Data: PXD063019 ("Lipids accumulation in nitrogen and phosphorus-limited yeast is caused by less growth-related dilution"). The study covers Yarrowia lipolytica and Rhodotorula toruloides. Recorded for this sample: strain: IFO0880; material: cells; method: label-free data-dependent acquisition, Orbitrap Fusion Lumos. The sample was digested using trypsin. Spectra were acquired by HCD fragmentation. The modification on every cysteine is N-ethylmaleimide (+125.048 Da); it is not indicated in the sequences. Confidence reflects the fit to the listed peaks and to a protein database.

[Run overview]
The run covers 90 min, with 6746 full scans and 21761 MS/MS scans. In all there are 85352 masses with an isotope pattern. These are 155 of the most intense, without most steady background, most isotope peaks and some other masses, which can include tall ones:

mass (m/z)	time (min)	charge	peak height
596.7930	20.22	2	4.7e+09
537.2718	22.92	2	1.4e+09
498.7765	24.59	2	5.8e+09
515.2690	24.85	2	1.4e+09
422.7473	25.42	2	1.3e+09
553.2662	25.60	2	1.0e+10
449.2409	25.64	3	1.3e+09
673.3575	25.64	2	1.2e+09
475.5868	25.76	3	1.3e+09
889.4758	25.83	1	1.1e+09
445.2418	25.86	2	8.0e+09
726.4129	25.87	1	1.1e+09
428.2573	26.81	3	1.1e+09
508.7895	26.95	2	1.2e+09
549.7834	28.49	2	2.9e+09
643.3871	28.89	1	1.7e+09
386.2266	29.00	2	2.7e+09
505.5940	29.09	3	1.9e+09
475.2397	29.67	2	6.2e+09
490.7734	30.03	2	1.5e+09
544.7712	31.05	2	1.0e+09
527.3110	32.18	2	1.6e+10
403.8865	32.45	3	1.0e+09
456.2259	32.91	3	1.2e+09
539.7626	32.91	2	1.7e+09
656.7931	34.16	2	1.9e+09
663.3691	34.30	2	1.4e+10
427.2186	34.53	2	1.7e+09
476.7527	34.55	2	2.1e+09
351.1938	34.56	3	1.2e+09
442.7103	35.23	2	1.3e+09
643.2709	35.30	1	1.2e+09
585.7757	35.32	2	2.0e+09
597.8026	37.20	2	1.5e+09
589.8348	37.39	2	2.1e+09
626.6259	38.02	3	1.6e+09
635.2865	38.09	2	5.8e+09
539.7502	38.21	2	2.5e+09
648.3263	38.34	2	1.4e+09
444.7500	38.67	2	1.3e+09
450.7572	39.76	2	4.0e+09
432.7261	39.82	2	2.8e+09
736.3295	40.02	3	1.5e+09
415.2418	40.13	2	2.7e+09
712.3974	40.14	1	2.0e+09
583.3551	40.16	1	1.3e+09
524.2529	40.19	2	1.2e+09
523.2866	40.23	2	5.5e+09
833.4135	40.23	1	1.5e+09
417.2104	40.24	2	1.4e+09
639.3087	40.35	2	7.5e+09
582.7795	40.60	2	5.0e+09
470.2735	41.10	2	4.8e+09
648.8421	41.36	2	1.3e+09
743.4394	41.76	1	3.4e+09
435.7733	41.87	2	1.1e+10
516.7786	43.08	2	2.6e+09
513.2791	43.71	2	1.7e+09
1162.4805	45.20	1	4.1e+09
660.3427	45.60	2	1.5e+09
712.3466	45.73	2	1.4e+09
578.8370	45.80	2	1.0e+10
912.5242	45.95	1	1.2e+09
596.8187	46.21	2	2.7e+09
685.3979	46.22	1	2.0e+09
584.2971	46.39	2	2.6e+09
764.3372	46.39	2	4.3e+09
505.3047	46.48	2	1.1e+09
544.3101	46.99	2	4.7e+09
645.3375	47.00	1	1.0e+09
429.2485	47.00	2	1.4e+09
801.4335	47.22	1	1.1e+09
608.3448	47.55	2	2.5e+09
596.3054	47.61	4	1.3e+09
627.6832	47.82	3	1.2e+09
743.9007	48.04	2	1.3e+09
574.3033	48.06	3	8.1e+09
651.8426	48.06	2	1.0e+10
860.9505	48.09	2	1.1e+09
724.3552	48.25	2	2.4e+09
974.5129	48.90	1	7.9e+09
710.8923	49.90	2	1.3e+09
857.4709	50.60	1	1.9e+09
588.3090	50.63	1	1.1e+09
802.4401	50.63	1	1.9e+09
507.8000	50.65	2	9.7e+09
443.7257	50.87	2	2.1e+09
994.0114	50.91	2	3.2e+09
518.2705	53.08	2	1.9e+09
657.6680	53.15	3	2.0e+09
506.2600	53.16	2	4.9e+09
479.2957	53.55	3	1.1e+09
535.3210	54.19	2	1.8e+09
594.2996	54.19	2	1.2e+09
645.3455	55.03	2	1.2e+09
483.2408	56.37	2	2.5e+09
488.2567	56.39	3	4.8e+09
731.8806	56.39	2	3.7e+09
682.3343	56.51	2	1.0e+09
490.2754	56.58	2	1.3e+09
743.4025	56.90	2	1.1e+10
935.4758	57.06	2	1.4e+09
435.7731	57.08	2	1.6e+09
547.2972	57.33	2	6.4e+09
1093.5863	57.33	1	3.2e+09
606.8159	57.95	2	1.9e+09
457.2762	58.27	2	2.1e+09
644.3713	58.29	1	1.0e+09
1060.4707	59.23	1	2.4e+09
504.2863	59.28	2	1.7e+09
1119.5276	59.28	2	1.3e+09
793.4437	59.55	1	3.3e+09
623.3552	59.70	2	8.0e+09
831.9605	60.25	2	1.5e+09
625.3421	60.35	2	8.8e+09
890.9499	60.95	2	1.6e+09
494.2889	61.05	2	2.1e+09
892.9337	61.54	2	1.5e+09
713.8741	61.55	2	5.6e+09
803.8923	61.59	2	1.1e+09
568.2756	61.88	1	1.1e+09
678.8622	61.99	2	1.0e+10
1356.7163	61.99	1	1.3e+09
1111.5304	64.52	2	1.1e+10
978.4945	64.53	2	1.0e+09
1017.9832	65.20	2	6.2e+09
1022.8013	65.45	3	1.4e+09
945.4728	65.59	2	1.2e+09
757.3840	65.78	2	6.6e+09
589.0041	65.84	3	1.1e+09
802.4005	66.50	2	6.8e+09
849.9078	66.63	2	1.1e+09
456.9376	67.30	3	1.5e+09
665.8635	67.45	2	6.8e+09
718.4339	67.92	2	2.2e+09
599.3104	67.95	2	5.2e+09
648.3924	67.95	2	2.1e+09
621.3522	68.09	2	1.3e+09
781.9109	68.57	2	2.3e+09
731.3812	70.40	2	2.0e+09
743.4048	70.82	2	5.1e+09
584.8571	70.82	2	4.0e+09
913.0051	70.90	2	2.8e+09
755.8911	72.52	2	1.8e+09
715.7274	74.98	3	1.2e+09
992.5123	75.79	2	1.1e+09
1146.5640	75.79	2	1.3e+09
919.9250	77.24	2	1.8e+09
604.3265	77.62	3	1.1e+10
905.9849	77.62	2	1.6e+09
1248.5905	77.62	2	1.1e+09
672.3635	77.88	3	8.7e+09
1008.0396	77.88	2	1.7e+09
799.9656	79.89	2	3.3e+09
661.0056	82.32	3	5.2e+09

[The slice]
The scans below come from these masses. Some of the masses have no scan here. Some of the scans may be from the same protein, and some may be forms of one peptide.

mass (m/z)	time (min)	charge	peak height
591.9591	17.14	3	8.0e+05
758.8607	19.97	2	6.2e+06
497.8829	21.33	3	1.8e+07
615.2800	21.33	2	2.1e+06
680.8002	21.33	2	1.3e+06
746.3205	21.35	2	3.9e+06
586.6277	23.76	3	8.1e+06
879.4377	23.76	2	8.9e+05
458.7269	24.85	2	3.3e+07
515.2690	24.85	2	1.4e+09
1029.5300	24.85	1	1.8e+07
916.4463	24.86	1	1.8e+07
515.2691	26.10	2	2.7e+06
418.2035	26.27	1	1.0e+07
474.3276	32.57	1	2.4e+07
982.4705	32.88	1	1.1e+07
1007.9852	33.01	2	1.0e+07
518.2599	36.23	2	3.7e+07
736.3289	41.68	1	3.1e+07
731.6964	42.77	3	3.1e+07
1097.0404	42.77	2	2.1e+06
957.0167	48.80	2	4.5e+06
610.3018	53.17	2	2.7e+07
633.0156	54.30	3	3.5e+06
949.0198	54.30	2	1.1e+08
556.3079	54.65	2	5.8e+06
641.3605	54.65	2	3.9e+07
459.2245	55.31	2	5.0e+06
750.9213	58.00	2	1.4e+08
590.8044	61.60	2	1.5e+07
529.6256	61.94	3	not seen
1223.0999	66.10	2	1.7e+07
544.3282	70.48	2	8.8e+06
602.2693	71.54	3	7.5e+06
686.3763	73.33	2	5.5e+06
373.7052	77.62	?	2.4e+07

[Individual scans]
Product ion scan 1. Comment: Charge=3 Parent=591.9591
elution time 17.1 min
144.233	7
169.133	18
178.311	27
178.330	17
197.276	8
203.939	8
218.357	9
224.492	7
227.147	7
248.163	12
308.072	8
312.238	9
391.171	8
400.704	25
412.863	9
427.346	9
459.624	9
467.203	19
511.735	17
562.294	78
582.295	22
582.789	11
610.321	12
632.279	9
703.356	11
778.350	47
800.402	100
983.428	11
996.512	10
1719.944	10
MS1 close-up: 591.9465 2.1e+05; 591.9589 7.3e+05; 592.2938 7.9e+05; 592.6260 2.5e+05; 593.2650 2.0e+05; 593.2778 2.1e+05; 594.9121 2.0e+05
Call: TRASM[+15.9949]SQPVPGTQANGR
Match confidence: low, 60%
Fragment assignments:
400.704	y8^2
632.279	b6-H2O
703.356	y7
778.350	b7
800.402	y8
996.512	y10

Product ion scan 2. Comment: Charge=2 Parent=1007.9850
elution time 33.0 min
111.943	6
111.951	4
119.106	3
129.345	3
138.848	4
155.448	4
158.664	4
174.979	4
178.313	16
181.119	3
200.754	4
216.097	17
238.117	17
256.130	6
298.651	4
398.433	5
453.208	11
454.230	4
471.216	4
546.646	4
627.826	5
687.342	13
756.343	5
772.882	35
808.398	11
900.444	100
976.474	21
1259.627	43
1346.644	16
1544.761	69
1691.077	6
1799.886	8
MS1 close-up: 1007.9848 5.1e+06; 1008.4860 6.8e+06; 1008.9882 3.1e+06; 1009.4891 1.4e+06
Call: SQPSAPTSPSVTSTPSSSGPR
Match confidence: fairly high, 90%
Fragment assignments:
216.097	b2
238.117	internal-PSA-H2O
256.130	internal-PSA
453.208	b5-H2O
454.230	internal-PSAPT
471.216	b5
687.342	y7
756.343	b8
772.882	y16^2
808.398	y17^2
900.444	y19^2
976.474	y10
1259.627	y13
1346.644	y14
1544.761	y16
1799.886	y19

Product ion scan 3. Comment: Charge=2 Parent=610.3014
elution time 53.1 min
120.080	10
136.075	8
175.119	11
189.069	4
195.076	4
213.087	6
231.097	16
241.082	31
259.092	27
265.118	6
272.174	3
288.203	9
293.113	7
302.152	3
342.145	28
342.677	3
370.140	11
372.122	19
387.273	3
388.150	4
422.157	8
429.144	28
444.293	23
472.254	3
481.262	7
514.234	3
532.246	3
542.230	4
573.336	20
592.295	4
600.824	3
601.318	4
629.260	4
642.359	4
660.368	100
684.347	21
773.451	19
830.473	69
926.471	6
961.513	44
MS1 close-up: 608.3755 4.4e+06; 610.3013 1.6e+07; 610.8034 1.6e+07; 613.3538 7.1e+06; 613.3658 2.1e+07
Call: EEMGLSEGVLR
Match confidence: high, 99%
Fragment assignments:
175.119	y1
189.069	internal-MG
231.097	a2
241.082	b2-H2O
259.092	b2
288.203	y2
302.152	internal-MGL
372.122	b3-H2O
387.273	y3
429.144	b4-H2O
444.293	y4
472.254	y9-H2O^2
481.262	y9^2
542.230	b5-H2O
573.336	y5
629.260	b6-H2O
642.359	y6-H2O
660.368	y6
773.451	y7
830.473	y8
961.513	y9

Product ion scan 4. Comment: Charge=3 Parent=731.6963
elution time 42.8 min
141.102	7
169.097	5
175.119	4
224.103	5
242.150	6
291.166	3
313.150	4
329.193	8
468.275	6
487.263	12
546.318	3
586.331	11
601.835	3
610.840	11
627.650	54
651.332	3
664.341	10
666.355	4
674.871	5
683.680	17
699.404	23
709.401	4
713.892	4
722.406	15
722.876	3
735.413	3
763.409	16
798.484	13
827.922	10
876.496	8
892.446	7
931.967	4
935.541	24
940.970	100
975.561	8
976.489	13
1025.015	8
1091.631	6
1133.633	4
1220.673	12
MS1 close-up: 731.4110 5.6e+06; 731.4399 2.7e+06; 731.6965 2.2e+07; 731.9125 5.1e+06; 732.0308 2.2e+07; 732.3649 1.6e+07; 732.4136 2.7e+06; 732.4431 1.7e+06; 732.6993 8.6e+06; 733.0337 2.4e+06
Call: GSPAPEEQPARPDLESLQSGK
Match confidence: fairly high, 90%
Fragment assignments:
224.103	b3-H2O
291.166	y3
313.150	b4
651.332	y18^3
683.680	y19^3
763.409	y14^2
827.922	y15^2
892.446	y16^2
931.967	y17-H2O^2
940.970	y17^2
976.489	y9
1025.015	y19^2
Apparently also in the isolation window: LQEGVHVIVGTPGR, 2+, precursor 731.41. Ions: y1 175.119, b2 242.150, y3 329.193, y5 487.263, y6 586.331, b6 664.341, y8 798.484, b8 876.496, y9 935.541, b9 975.561, y11 1091.631, b11 1133.633, y12 1220.673

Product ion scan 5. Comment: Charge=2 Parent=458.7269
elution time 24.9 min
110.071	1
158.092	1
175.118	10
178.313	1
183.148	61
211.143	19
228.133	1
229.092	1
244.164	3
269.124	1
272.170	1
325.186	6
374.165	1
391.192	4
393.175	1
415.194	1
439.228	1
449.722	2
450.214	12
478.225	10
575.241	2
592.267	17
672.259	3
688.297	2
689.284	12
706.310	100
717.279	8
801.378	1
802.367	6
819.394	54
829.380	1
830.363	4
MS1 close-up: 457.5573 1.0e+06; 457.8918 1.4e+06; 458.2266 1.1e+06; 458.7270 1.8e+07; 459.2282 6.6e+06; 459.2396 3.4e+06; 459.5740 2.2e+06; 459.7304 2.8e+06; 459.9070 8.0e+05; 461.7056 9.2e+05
Call: PLNNSSER
Match confidence: high, 99%
Fragment assignments:
158.092	y1-NH3
175.118	y1
183.148	a2
211.143	b2
228.133	internal-LN
229.092	internal-NN
325.186	b3
374.165	y3-NH3
391.192	y3
439.228	b4
449.722	p-H2O^2
450.214	p-NH3^2
478.225	y4
575.241	y5-NH3
592.267	y5
688.297	y6-H2O
689.284	y6-NH3
706.310	y6
801.378	y7-H2O
802.367	y7-NH3
819.394	y7

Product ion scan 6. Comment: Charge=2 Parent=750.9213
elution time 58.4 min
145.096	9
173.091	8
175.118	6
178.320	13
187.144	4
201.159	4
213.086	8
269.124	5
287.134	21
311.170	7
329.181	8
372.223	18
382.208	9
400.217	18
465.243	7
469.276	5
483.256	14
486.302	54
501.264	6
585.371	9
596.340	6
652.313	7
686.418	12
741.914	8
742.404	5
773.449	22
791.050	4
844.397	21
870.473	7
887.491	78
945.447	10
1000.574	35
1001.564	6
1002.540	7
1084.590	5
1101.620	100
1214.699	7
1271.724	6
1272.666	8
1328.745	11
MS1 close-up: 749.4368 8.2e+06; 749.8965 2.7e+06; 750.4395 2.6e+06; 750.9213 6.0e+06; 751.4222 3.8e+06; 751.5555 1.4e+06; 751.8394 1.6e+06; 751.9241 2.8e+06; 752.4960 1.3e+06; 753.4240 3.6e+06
Call: TAGGITINSTVPLTR
Match confidence: high, 99%
Fragment assignments:
145.096	a2
173.091	b2
175.118	y1
269.124	b4-H2O
287.134	b4
311.170	internal-TIN-H2O
329.181	internal-TIN
372.223	y3-NH3
382.208	b5-H2O
400.217	b5
469.276	y4-NH3
483.256	b6-H2O
486.302	y4
501.264	b6
585.371	y5
596.340	b7-H2O
686.418	y6
741.914	p-H2O^2
742.404	p-NH3^2
773.449	y7
887.491	y8
1000.574	y9
1084.590	y10-NH3
1101.620	y10
1214.699	y11
1271.724	y12
1328.745	y13

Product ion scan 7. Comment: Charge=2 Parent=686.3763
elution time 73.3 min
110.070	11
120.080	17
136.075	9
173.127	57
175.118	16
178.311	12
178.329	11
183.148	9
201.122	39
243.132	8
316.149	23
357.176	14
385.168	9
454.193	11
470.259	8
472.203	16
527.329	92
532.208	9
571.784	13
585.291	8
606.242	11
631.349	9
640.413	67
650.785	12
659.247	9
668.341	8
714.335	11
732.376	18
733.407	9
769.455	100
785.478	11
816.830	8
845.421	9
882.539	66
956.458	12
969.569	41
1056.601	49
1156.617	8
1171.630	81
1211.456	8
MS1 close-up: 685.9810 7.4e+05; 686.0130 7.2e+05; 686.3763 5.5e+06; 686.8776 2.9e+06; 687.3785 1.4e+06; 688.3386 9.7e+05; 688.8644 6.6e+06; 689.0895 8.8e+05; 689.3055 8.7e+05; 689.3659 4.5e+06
Call: SLDSSLELPALAR
Match confidence: high, 99%
Fragment assignments:
173.127	a2
175.118	y1
201.122	b2
243.132	internal-LE
316.149	b3
385.168	b4-H2O
472.203	b5-H2O
527.329	y5
585.291	b6-H2O
640.413	y6
714.335	b7-H2O
769.455	y7
845.421	b8
882.539	y8
969.569	y9
1056.601	y10
1171.630	y11

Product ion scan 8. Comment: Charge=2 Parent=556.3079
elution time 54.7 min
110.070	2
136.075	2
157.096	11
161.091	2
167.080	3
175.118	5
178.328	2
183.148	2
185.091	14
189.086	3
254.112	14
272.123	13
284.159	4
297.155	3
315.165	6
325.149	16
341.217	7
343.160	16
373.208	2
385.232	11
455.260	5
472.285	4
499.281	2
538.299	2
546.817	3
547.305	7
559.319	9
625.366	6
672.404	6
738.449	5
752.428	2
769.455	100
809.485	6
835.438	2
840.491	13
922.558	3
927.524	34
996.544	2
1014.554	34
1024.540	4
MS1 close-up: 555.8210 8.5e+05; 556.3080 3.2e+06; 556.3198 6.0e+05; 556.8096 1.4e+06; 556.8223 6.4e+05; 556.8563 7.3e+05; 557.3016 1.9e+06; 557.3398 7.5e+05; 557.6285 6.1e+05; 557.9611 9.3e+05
Call: PSSAPLSSPLR
Match confidence: high, 99%
Fragment assignments:
157.096	a2
167.080	b2-H2O
175.118	y1
185.091	b2
254.112	b3-H2O
272.123	b3
315.165	a4
325.149	b4-H2O
343.160	b4
385.232	y7^2
455.260	y4-NH3
472.285	y4
547.305	p-H2O^2
559.319	y5
672.404	y6
752.428	y7-NH3
769.455	y7
840.491	y8
927.524	y9
996.544	y10-H2O
1014.554	y10

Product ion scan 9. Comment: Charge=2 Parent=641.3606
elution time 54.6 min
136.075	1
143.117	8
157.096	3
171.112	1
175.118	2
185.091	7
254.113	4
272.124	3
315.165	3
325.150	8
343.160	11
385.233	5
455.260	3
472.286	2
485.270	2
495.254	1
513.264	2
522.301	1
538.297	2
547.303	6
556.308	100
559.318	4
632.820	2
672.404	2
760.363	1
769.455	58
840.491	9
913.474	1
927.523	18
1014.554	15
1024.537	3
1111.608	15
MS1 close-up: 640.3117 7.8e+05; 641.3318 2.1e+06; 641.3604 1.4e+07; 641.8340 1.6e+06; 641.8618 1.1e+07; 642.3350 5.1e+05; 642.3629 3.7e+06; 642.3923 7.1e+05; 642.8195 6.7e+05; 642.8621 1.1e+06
Relative to scan 8, the neutral mass is about 170.11 Da heavier. The two peak together, so the shorter may have broken off the longer in the ion source. The peaks in common include that scan's y4, y5, y6, y7, y7^2, y8, y9 and y10. Moved by the same mass: scan 8's b4 to 513.264 (b6 here).
Call: GIPSSAPLSSPLR
Match confidence: high, 99%
Fragment assignments:
143.117	a2
157.096	internal-PS-CO
171.112	b2
175.118	y1
185.091	internal-PS
254.113	internal-PSS-H2O
272.124	internal-PSS
343.160	internal-PSSA
385.233	y7^2
455.260	y4-NH3
472.286	y4
485.270	a6
495.254	b6-H2O
513.264	b6
547.303	y11-H2O^2
556.308	y11^2
559.318	y5
672.404	y6
769.455	y7
840.491	y8
927.523	y9
1014.554	y10
1111.608	y11

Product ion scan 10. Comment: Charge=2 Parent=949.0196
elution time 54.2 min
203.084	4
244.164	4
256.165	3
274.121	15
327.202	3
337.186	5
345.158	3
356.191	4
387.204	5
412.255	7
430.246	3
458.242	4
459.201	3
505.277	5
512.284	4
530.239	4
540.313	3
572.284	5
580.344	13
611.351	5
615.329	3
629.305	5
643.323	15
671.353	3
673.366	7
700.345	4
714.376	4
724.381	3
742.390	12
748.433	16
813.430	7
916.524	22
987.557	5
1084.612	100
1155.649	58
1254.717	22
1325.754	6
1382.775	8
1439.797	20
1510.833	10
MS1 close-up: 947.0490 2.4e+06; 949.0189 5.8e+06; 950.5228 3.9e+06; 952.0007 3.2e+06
Call: MAALAGGAVAPAPAPAPAPAPK
Match confidence: high, 99%
Fragment assignments:
203.084	b2
244.164	y2
256.165	internal-AAL
274.121	b3
327.202	internal-AALA
337.186	internal-APAP
387.204	b4
412.255	y4
430.246	a5
458.242	b5
505.277	internal-PAPAPA
572.284	b7
580.344	y6
615.329	a8
643.323	b8
724.381	b9-H2O
742.390	b9
748.433	y8
813.430	b10
916.524	y10
987.557	y11
1084.612	y12
1155.649	y13
1254.717	y14
1325.754	y15
1382.775	y16
1439.797	y17
1510.833	y18

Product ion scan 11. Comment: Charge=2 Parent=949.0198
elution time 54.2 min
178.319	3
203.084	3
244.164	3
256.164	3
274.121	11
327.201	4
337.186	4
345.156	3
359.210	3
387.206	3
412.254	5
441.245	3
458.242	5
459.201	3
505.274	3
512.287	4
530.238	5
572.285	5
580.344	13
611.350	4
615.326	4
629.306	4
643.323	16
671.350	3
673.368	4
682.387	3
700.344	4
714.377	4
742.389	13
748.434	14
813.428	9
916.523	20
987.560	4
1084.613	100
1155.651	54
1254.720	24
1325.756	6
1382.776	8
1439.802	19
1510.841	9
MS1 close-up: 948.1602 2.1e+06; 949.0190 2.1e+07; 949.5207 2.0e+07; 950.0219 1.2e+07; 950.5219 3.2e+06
The same precursor as scan 10 and at about the same time. Shared peaks include scan 10's y11, y12, y13, y14, y15, y16, y17 and y18.
Call: MAALAGGAVAPAPAPAPAPAPK
Match confidence: high, 99%
Fragment assignments:
203.084	b2
244.164	y2
256.164	internal-AAL
274.121	b3
327.201	internal-AALA
337.186	internal-APAP
359.210	a4
387.206	b4
412.254	y4
458.242	b5
505.274	internal-PAPAPA
572.285	b7
580.344	y6
615.326	a8
643.323	b8
742.389	b9
748.434	y8
813.428	b10
916.523	y10
987.560	y11
1084.613	y12
1155.651	y13
1254.720	y14
1325.756	y15
1382.776	y16
1439.802	y17
1510.841	y18

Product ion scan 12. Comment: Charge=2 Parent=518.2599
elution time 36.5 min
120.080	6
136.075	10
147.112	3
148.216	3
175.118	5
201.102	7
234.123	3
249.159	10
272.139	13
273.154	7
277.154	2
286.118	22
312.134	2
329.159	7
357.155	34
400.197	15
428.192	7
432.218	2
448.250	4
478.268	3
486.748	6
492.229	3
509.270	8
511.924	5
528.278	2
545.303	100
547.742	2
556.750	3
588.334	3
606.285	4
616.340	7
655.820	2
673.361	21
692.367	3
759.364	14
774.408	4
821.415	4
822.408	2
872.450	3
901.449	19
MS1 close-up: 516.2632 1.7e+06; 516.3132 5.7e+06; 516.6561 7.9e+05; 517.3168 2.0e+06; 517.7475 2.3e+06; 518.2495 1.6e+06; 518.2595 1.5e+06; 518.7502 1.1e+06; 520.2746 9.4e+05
Call: unassigned

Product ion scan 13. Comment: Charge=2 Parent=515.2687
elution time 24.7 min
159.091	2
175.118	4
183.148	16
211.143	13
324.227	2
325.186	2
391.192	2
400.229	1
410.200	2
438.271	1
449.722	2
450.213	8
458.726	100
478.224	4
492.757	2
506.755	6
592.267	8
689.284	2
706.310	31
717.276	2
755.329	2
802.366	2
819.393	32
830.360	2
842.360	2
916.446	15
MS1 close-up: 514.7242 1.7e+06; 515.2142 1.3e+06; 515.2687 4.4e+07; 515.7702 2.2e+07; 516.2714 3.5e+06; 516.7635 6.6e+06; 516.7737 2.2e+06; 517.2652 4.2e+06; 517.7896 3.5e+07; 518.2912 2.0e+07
Compared with scan 5, the neutral mass is about 113.08 Da heavier. The two peak together, so the shorter may have broken off the longer in the ion source. The peaks in common include scan 5's y1, y3, y4, y5, y6 and y7. Moved by the same mass: scan 5's b2 to 324.227 (b3 here), b3 to 438.271 (b4 here).
Call: LPLNNSSER
Match confidence: high, 99%
Fragment assignments:
175.118	y1
183.148	a2
211.143	b2
324.227	b3
325.186	internal-PLN
391.192	y3
410.200	y7^2
438.271	b4
449.722	y8-H2O^2
450.213	y8-NH3^2
458.726	y8^2
478.224	y4
506.755	p-NH3^2
592.267	y5
689.284	y6-NH3
706.310	y6
802.366	y7-NH3
819.393	y7
916.446	y8

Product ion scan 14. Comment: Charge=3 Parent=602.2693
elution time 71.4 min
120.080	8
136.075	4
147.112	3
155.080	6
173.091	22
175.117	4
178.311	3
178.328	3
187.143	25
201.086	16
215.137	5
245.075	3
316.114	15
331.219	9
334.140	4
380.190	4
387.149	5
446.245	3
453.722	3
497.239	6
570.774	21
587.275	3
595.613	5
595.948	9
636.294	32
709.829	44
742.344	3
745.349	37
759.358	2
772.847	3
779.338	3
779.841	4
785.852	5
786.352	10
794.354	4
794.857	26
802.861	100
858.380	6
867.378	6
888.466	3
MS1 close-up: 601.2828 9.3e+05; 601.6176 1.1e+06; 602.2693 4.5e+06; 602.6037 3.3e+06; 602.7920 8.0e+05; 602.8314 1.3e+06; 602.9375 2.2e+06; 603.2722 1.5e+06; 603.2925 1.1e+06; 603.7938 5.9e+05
Call: AEDAFMFSFPTDDRR
Match confidence: high, 99%
Fragment assignments:
120.080	F immonium
173.091	a2
175.117	y1
201.086	b2
245.075	internal-ED
316.114	b3
331.219	y2
334.140	internal-DAF
380.190	y6^2
387.149	b4
446.245	y3
453.722	y7^2
497.239	y8^2
570.774	y9^2
636.294	y10^2
709.829	y11^2
742.344	y6-NH3
745.349	y12^2
794.354	y13-NH3^2
802.861	y13^2
858.380	y14-H2O^2
867.378	y14^2

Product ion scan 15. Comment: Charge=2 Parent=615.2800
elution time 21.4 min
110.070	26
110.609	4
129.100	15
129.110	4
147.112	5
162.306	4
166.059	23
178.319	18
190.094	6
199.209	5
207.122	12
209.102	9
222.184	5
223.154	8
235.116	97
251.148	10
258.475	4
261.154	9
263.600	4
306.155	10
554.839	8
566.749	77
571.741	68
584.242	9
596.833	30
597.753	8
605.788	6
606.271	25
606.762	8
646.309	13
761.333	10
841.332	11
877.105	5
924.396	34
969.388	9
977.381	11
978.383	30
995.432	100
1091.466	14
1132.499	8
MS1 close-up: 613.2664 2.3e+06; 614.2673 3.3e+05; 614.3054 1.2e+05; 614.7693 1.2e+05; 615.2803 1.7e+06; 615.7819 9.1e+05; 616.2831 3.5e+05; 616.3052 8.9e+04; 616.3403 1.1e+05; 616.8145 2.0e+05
Call: PHAYDEQQNK
Match confidence: high, 99%
Fragment assignments:
110.070	H immonium
129.100	y1-H2O
147.112	y1
207.122	a2
209.102	internal-HA
235.116	b2
261.154	y2
306.155	b3
566.749	y9^2
584.242	b5
606.271	p-H2O^2
606.762	p-NH3^2
646.309	y5
761.333	y6
841.332	b7
924.396	y7
969.388	b8
995.432	y8
1132.499	y9

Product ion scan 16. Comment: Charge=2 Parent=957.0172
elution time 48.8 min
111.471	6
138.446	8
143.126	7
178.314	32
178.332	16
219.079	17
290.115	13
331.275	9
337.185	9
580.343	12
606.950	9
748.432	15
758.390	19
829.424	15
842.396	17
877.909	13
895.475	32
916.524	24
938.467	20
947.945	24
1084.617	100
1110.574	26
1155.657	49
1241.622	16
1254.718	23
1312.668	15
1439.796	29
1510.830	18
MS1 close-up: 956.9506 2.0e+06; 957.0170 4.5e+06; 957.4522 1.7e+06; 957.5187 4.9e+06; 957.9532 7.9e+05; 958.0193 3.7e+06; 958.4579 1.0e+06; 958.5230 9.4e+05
Against scan 11, this peptide measures about 15.99 Da heavier. Recurring here: that scan's y6, y8, y10, y12, y13, y14, y17 and y18. Shifted by that mass: scan 11's b2 to 219.079, b3 to 290.115, b9 to 758.390, b10 to 829.424.
Call: M[+15.9949]AALAGGAVAPAPAPAPAPAPK
Match confidence: fairly high, 90%
Fragment assignments:
219.079	b2
290.115	b3
337.185	internal-APAP
580.343	y6
748.432	y8
758.390	b9
829.424	b10
916.524	y10
1084.617	y12
1155.657	y13
1254.718	y14
1439.796	y17
1510.830	y18

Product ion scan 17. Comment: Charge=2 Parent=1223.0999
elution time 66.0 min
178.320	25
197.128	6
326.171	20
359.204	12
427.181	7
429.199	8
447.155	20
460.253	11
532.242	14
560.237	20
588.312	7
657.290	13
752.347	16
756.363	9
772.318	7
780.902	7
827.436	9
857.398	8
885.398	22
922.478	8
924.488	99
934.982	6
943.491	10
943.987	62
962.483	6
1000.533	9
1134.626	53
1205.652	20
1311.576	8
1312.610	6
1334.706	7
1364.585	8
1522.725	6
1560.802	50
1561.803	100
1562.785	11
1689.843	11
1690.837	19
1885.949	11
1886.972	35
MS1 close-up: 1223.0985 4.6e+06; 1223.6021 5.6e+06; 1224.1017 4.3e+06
Call: MAEDLPVEPEEAPLPPAAQTPSR
Match confidence: high, 99%
Fragment assignments:
197.128	internal-PV
326.171	internal-DLP
359.204	y3
427.181	internal-PEEA
429.199	internal-AEDL
447.155	b4
460.253	y4
532.242	a5
560.237	b5
588.312	y5
657.290	b6
756.363	b7
780.902	y15^2
827.436	y8
885.398	b8
924.488	y9
943.491	y18^2
1134.626	y11
1205.652	y12
1311.576	b12
1334.706	y13
1560.802	y15
1689.843	y16
1690.837	y16 M+1
1885.949	y18

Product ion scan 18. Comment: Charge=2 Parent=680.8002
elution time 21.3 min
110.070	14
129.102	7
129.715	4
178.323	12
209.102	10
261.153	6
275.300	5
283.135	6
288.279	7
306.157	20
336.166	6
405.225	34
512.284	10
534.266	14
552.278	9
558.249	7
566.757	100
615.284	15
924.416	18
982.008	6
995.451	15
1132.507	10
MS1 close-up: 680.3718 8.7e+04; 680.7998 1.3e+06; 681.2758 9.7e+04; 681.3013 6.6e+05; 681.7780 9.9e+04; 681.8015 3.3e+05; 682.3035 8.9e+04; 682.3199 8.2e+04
Compared with scan 15, this peptide measures about 131.04 Da heavier. The two peak together, so the shorter may have broken off the longer in the ion source. The peaks in common include scan 15's y2, y7, y8, y9 and y9^2.
Call: MPHAYDEQQNK
Match confidence: high, 99%
Fragment assignments:
110.070	H immonium
129.102	y1-H2O
261.153	y2
306.157	internal-PHA
558.249	y9-NH3^2
566.757	y9^2
615.284	y10^2
924.416	y7
995.451	y8
1132.507	y9

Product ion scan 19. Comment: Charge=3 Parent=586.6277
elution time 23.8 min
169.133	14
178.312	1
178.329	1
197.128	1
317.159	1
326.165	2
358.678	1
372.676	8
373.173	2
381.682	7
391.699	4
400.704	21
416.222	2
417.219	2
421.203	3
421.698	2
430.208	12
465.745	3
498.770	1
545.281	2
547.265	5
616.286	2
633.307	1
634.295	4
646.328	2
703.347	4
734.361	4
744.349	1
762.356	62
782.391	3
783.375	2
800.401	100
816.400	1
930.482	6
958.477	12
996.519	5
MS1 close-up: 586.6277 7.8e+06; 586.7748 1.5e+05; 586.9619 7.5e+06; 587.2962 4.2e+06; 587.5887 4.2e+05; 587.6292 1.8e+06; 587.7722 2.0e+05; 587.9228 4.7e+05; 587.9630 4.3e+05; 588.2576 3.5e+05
Call: TRASMSQPVPGTQANGR
Match confidence: high, 99%
Fragment assignments:
169.133	internal-PV-CO
197.128	internal-PV
372.676	b7-H2O^2
381.682	b7^2
391.699	y8-H2O^2
400.704	y8^2
416.222	b4
417.219	y4
421.203	b8-H2O^2
421.698	b8-NH3^2
430.208	b8^2
498.770	y10^2
545.281	y5
547.265	b5
616.286	b6-H2O
634.295	b6
646.328	y6
703.347	y7
734.361	a7
744.349	b7-H2O
762.356	b7
782.391	y8-H2O
783.375	y8-NH3
800.401	y8
930.482	a9
958.477	b9
996.519	y10

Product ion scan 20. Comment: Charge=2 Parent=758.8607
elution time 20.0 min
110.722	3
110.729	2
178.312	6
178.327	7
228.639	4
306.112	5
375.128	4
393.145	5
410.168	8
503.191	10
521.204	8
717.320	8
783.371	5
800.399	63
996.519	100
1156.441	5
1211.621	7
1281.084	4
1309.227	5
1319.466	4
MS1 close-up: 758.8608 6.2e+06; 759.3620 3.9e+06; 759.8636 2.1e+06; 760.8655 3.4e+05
Against scan 19, the neutral mass is about 241.15 Da lighter. The peaks in common include scan 19's y8 and y10. Moved by the same mass: scan 19's b5 to 306.112 (b3 here), b6 to 393.145 (b4 here), b7 to 521.204 (b5 here), b9 to 717.320 (b7 here).
Call: ASM[+15.9949]SQPVPGTQANGR
Match confidence: fairly high, 90%
Fragment assignments:
306.112	b3
375.128	b4-H2O
393.145	b4
503.191	b5-H2O
521.204	b5
717.320	b7
783.371	y8-NH3
800.399	y8
996.519	y10
1211.621	y12

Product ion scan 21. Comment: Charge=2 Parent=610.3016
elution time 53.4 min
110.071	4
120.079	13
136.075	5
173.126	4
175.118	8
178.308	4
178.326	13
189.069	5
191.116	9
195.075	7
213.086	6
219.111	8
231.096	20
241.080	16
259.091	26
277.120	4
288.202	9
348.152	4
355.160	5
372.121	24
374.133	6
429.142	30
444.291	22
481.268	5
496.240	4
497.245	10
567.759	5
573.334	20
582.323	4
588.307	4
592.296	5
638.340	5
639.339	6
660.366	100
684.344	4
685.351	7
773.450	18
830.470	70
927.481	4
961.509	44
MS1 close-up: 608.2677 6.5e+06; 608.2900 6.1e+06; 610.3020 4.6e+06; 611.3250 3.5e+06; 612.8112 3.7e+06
The same precursor as scan 3 and at about the same time. Shared peaks include that scan's y1, y2, y4, y5, y6, y7, y8 and y9.
Call: EEMGLSEGVLR
Match confidence: high, 99%
Fragment assignments:
175.118	y1
189.069	internal-MG
231.096	a2
241.080	b2-H2O
259.091	b2
288.202	y2
372.121	b3-H2O
429.142	b4-H2O
444.291	y4
573.334	y5
660.366	y6
773.450	y7
830.470	y8
961.509	y9

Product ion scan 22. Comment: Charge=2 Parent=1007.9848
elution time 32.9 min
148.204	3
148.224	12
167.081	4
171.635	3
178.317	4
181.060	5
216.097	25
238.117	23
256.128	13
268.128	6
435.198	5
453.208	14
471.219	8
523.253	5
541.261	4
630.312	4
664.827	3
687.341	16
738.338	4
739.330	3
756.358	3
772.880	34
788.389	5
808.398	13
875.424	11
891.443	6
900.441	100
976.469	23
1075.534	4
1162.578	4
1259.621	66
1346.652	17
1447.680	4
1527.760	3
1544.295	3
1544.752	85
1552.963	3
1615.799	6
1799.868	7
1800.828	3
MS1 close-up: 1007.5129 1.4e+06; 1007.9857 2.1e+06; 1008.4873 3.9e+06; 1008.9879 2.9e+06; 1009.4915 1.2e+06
Same precursor as scan 2 and at about the same time. Shared peaks include that scan's y10, y13, y14, y16, y16^2, y17^2, y19 and y19^2.
Call: SQPSAPTSPSVTSTPSSSGPR
Match confidence: high, 99%
Fragment assignments:
216.097	b2
238.117	internal-PSA-H2O
256.128	internal-PSA
453.208	b5-H2O
471.219	b5
541.261	internal-PSAPTS
630.312	y13^2
664.827	y14-H2O^2
687.341	y7
738.338	b8-H2O
739.330	b8-NH3
756.358	b8
772.880	y16^2
788.389	y8
808.398	y17^2
875.424	y9
891.443	y19-H2O^2
900.441	y19^2
976.469	y10
1075.534	y11
1162.578	y12
1259.621	y13
1346.652	y14
1544.752	y16
1615.799	y17
1799.868	y19

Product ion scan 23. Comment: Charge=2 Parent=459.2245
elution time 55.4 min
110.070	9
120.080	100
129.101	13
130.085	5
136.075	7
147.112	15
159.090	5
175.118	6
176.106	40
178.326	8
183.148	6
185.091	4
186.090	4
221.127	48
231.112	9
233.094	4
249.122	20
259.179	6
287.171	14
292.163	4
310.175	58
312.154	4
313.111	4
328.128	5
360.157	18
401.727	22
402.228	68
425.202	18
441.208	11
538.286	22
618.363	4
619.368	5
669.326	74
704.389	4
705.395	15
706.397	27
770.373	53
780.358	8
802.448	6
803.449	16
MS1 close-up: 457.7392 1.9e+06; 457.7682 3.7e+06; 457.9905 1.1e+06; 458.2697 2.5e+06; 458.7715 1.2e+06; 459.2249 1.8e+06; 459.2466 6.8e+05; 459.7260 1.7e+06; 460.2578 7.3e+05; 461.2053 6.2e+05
Call: FTLDYMK
Match confidence: very low, 30%
Fragment assignments:
120.080	F immonium
129.101	y1-H2O
130.085	y1-NH3
136.075	Y immonium
147.112	y1
221.127	a2
231.112	b2-H2O
249.122	b2
669.326	y5
770.373	y6

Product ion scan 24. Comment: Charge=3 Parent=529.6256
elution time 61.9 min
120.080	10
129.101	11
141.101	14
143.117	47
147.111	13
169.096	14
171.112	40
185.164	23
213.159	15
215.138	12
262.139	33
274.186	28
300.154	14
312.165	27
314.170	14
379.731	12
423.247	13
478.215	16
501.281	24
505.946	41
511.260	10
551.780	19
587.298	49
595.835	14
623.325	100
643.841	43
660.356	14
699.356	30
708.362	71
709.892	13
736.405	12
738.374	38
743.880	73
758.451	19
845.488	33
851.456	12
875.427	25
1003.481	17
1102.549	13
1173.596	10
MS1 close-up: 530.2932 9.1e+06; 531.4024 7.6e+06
Call: APVEVQNLLPHDVR
Match confidence: high, 99%
Fragment assignments:
141.101	a2
169.096	b2
274.186	y2
312.165	y5^2
505.946	y13^3
595.835	y10^2
623.325	y5
660.356	y11^2
709.892	y12^2
736.405	y6
738.374	b7
851.456	b8
Apparently also in the isolation window: VAELAVQHFITDDK, 3+, precursor 529.28. Ions: y1 147.111, b2 171.112, y2 262.139, b3 300.154, y4 478.215, y7 875.427, y8 1003.481, y9 1102.549

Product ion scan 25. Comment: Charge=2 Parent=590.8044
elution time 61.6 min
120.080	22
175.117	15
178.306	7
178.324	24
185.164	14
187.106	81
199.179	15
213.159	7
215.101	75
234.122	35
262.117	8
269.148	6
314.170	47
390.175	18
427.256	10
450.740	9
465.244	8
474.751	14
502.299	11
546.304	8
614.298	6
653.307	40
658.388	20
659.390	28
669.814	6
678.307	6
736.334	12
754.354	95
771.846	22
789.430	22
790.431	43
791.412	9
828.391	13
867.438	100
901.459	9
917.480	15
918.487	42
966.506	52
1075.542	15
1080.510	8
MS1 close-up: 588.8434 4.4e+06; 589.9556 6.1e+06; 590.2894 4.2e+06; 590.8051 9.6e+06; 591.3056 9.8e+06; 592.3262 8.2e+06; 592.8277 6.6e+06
Call: DVVLTGMNGFK
Match confidence: high, 99%
Fragment assignments:
120.080	F immonium
185.164	internal-VL-CO
187.106	a2
213.159	internal-VL
215.101	b2
314.170	b3
427.256	b4
465.244	y4
474.751	y9-H2O^2
653.307	y6
754.354	y7
867.438	y8
966.506	y9

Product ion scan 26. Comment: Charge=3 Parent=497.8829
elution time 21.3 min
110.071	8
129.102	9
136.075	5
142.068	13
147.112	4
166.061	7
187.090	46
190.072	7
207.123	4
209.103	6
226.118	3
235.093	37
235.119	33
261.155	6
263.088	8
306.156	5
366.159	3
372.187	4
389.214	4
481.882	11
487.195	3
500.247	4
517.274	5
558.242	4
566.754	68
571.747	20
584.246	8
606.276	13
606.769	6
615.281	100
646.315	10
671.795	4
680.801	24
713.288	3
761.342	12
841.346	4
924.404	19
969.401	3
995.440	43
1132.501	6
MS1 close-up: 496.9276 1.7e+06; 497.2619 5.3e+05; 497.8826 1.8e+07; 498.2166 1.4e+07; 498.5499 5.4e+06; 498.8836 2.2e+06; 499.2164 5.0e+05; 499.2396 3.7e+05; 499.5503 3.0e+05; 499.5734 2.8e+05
Against scan 18, the neutral mass is about 131.04 Da heavier. The two peak together, so the shorter may have broken off the longer in the ion source. Recurring here: that scan's y2, y7, y8, y9, y9^2 and y10^2.
Call: MMPHAYDEQQNK
Match confidence: high, 99%
Fragment assignments:
110.071	H immonium
129.102	y1-H2O
136.075	Y immonium
147.112	y1
207.123	internal-PH-CO
209.103	internal-HA
235.093	a2
235.119	internal-PH
261.155	y2
263.088	b2
306.156	internal-PHA
366.159	internal-MPH
372.187	y3-NH3
389.214	y3
487.195	internal-HAYD
500.247	y4-NH3
517.274	y4
558.242	y9-NH3^2
566.754	y9^2
584.246	internal-PHAYD
606.276	y10-H2O^2
606.769	y10-NH3^2
615.281	y10^2
646.315	y5
671.795	y11-H2O^2
680.801	y11^2
713.288	b6-H2O
761.342	y6
924.404	y7
995.440	y8
1132.501	y9

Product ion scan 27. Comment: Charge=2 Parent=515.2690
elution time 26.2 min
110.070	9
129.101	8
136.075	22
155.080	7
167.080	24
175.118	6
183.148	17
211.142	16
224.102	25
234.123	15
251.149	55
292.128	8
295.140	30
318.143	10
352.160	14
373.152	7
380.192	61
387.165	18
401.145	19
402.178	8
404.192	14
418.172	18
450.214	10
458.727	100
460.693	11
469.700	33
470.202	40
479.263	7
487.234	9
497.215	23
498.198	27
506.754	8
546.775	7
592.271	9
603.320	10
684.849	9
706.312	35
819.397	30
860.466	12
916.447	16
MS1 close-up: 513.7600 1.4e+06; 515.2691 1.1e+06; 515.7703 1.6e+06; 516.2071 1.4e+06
Same precursor as scan 13. The peaks in common include that scan's b2, y1, y5, y6, y7, y8 and y8^2.
Call: LPLNNSSER
Match confidence: high, 98%
Fragment assignments:
175.118	y1
183.148	a2
211.142	b2
450.214	y8-NH3^2
458.727	y8^2
506.754	p-NH3^2
592.271	y5
706.312	y6
819.397	y7
916.447	y8

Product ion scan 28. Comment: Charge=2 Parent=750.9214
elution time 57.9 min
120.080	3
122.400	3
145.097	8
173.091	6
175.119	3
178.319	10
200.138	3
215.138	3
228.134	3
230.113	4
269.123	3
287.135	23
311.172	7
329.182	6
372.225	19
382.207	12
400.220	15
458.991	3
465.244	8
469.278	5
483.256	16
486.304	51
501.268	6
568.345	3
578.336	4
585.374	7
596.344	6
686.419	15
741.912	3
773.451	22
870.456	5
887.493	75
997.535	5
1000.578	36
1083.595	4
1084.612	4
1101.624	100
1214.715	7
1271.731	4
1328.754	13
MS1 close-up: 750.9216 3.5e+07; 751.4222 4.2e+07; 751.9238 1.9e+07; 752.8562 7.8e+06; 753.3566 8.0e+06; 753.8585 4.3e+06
Same precursor as scan 6 and at about the same time. Shared peaks include that scan's y6, y7, y8, y9, y10, y11, y12 and y13.
Call: TAGGITINSTVPLTR
Match confidence: high, 99%
Fragment assignments:
145.097	a2
173.091	b2
175.119	y1
200.138	internal-IN-CO
215.138	internal-IT
228.134	internal-IN
230.113	b3
269.123	b4-H2O
287.135	b4
311.172	internal-TIN-H2O
329.182	internal-TIN
372.225	y3-NH3
382.207	b5-H2O
400.220	b5
469.278	y4-NH3
483.256	b6-H2O
486.304	y4
501.268	b6
568.345	y5-NH3
585.374	y5
596.344	b7-H2O
686.419	y6
741.912	p-H2O^2
773.451	y7
887.493	y8
997.535	b11-H2O
1000.578	y9
1101.624	y10
1214.715	y11
1271.731	y12
1328.754	y13

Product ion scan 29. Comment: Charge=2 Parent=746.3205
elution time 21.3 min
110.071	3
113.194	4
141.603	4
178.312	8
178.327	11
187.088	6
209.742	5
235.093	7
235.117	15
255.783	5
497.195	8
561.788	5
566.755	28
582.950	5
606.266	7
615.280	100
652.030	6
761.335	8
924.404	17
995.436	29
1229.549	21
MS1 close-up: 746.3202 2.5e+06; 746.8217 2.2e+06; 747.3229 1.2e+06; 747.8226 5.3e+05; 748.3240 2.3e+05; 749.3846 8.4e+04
The same neutral mass as scan 26, in a different charge state and at about the same time. Shared peaks include scan 26's y6, y7, y8, y9^2 and y10^2.
Call: MMPHAYDEQQNK
Match confidence: fairly high, 90%
Fragment assignments:
110.071	H immonium
235.093	a2
235.117	internal-PH
497.195	b4
566.755	y9^2
606.266	y10-H2O^2
615.280	y10^2
761.335	y6
924.404	y7
995.436	y8
1229.549	y10

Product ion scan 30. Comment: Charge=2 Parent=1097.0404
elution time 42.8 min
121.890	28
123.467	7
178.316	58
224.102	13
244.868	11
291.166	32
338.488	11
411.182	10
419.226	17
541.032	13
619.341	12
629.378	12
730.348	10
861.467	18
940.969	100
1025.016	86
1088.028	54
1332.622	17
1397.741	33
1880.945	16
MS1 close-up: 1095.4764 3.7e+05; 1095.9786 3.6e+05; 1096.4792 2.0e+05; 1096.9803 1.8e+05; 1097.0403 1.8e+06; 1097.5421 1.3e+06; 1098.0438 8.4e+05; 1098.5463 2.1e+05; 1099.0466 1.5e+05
Same neutral mass as scan 4, at another charge and at about the same time. Recurring here: scan 4's y3, y17^2 and y19^2.
Call: GSPAPEEQPARPDLESLQSGK
Match confidence: fairly high, 90%
Fragment assignments:
224.102	b3-H2O
291.166	y3
419.226	y4
619.341	y6
861.467	y8
940.969	y17^2
1025.016	y19^2
1088.028	p-H2O^2
1332.622	b13
1397.741	y13
1880.945	y17

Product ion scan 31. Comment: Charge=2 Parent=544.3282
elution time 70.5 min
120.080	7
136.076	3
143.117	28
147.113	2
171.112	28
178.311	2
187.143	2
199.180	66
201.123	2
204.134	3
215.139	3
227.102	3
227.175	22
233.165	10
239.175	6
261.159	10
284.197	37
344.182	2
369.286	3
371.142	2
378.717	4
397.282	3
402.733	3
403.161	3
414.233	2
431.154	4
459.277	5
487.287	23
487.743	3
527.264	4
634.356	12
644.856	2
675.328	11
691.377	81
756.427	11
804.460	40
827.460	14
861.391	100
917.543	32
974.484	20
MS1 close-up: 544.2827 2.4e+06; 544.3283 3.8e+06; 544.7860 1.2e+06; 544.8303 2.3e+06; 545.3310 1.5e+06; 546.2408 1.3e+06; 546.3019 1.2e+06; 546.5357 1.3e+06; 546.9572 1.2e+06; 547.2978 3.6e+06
Call: VALIGFPSVGK
Match confidence: medium, 75%
Other candidates: AVLIGFPSVGK (very low, 10%)
The evidence is split between these peptides.
Fragment assignments for the leading candidate:
120.080	F immonium
143.117	a2
147.113	y1
171.112	b2
199.180	internal-LI-CO
204.134	y2
227.175	internal-LI
284.197	b3
369.286	a4
397.282	b4
402.733	y8^2
459.277	y9^2
487.287	y5
634.356	y6
691.377	y7
804.460	y8
917.543	y9

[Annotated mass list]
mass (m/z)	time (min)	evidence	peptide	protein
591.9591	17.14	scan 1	TRASM[+15.9949]SQPVPGTQANGR (uncertain)	FGENESH: predicted gene_6.502 protein (A0A0K3CDA4), if the peptide is right
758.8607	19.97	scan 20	ASM[+15.9949]SQPVPGTQANGR	FGENESH: predicted gene_6.502 protein (A0A0K3CDA4)
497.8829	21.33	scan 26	MMPHAYDEQQNK	FGENESH: predicted gene_6.502 protein (A0A0K3CDA4)
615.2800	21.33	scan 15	PHAYDEQQNK	FGENESH: predicted gene_6.502 protein (A0A0K3CDA4)
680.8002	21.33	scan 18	MPHAYDEQQNK	FGENESH: predicted gene_6.502 protein (A0A0K3CDA4)
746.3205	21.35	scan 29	MMPHAYDEQQNK	FGENESH: predicted gene_6.502 protein (A0A0K3CDA4)
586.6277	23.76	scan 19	TRASMSQPVPGTQANGR	FGENESH: predicted gene_6.502 protein (A0A0K3CDA4)
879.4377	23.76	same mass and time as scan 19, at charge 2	TRASMSQPVPGTQANGR	FGENESH: predicted gene_6.502 protein (A0A0K3CDA4)
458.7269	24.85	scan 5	PLNNSSER	Aspartate--tRNA ligase, cytoplasmic (A0A2T0AB94)
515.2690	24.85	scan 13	LPLNNSSER	Aspartate--tRNA ligase, cytoplasmic (A0A2T0AB94)
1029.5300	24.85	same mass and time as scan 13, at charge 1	LPLNNSSER	Aspartate--tRNA ligase, cytoplasmic (A0A2T0AB94)
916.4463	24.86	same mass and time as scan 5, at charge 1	PLNNSSER	Aspartate--tRNA ligase, cytoplasmic (A0A2T0AB94)
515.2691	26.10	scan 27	LPLNNSSER	Aspartate--tRNA ligase, cytoplasmic (A0A2T0AB94)
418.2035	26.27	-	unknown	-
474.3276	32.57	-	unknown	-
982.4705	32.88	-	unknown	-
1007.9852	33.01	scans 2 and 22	SQPSAPTSPSVTSTPSSSGPR	Uncharacterized protein (A0A2T0A144)
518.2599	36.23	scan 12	unknown	-
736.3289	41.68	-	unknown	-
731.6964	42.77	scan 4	GSPAPEEQPARPDLESLQSGK	Vacuolar protein sorting-associated protein (A0A2T0AFZ5)
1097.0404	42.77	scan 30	GSPAPEEQPARPDLESLQSGK	Vacuolar protein sorting-associated protein (A0A2T0AFZ5)
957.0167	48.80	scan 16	M[+15.9949]AALAGGAVAPAPAPAPAPAPK	FGENESH: predicted gene_6.502 protein (A0A0K3CDA4)
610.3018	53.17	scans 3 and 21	EEMGLSEGVLR	Uncharacterized protein (A0A2T0A144)
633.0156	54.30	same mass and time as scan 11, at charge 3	MAALAGGAVAPAPAPAPAPAPK	FGENESH: predicted gene_6.502 protein (A0A0K3CDA4)
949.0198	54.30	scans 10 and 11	MAALAGGAVAPAPAPAPAPAPK	FGENESH: predicted gene_6.502 protein (A0A0K3CDA4)
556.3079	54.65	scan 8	PSSAPLSSPLR	FGENESH: predicted gene_6.502 protein (A0A0K3CDA4)
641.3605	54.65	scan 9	GIPSSAPLSSPLR	FGENESH: predicted gene_6.502 protein (A0A0K3CDA4)
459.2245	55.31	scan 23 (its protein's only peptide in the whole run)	FTLDYMK (only a guess)	Serine incorporator/TMS membrane protein (A0A1H6Q8B4), if the peptide is right (rests on one peptide)
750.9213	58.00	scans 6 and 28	TAGGITINSTVPLTR	Developmentally regulated GTP-binding protein 2 (A0A511KNW3)
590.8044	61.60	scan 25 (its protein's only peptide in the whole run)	DVVLTGMNGFK	BY PROTMAP: gi|647395559|emb|CDR37065.1| RHTO0S02e10374g1_1 [Rhodosporidium toruloides] (A0A0K3C600) (rests on one peptide)
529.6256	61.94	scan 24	APVEVQNLLPHDVR	Vacuolar protein sorting-associated protein (A0A2T0AFZ5)
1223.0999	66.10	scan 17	MAEDLPVEPEEAPLPPAAQTPSR	FGENESH: predicted gene_6.502 protein (A0A0K3CDA4)
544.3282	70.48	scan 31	VALIGFPSVGK (uncertain)	-
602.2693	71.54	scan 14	AEDAFMFSFPTDDRR	Vacuolar protein sorting-associated protein (A0A2T0AFZ5)
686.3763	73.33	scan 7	SLDSSLELPALAR	Uncharacterized protein (A0A2T0A144)
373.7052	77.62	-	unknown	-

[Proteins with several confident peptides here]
- Scans 2, 3, 7, 21 and 22: 3 peptides of Uncharacterized protein (AAT19DRAFT_9818, A0A2T0A144). These scans cover residues 168-188, 250-260 and 905-917 of its 1303 residues.
- Scans 4, 14, 24 and 30: 3 peptides of Vacuolar protein sorting-associated protein (AAT19DRAFT_12350, A0A2T0AFZ5). These scans cover residues 1760-1780, 2171-2184 and 2323-2337 of its 3211 residues.
- Scans 5, 13 and 27: 2 peptides of Aspartate--tRNA ligase, cytoplasmic (AAT19DRAFT_14258, A0A2T0AB94). These scans cover residues 161-169 of its 636 residues.
- Scans 8, 9, 10, 11, 15, 16, 17, 18, 19, 20, 26 and 29: 9 peptides of FGENESH: predicted gene_6.502 protein (FGENESH: predicted gene_6.502, A0A0K3CDA4). These scans cover residues 68-89, 411-422, 490-502, 751-773 and 1437-1453 of its 1516 residues. Scan 1 may belong here too.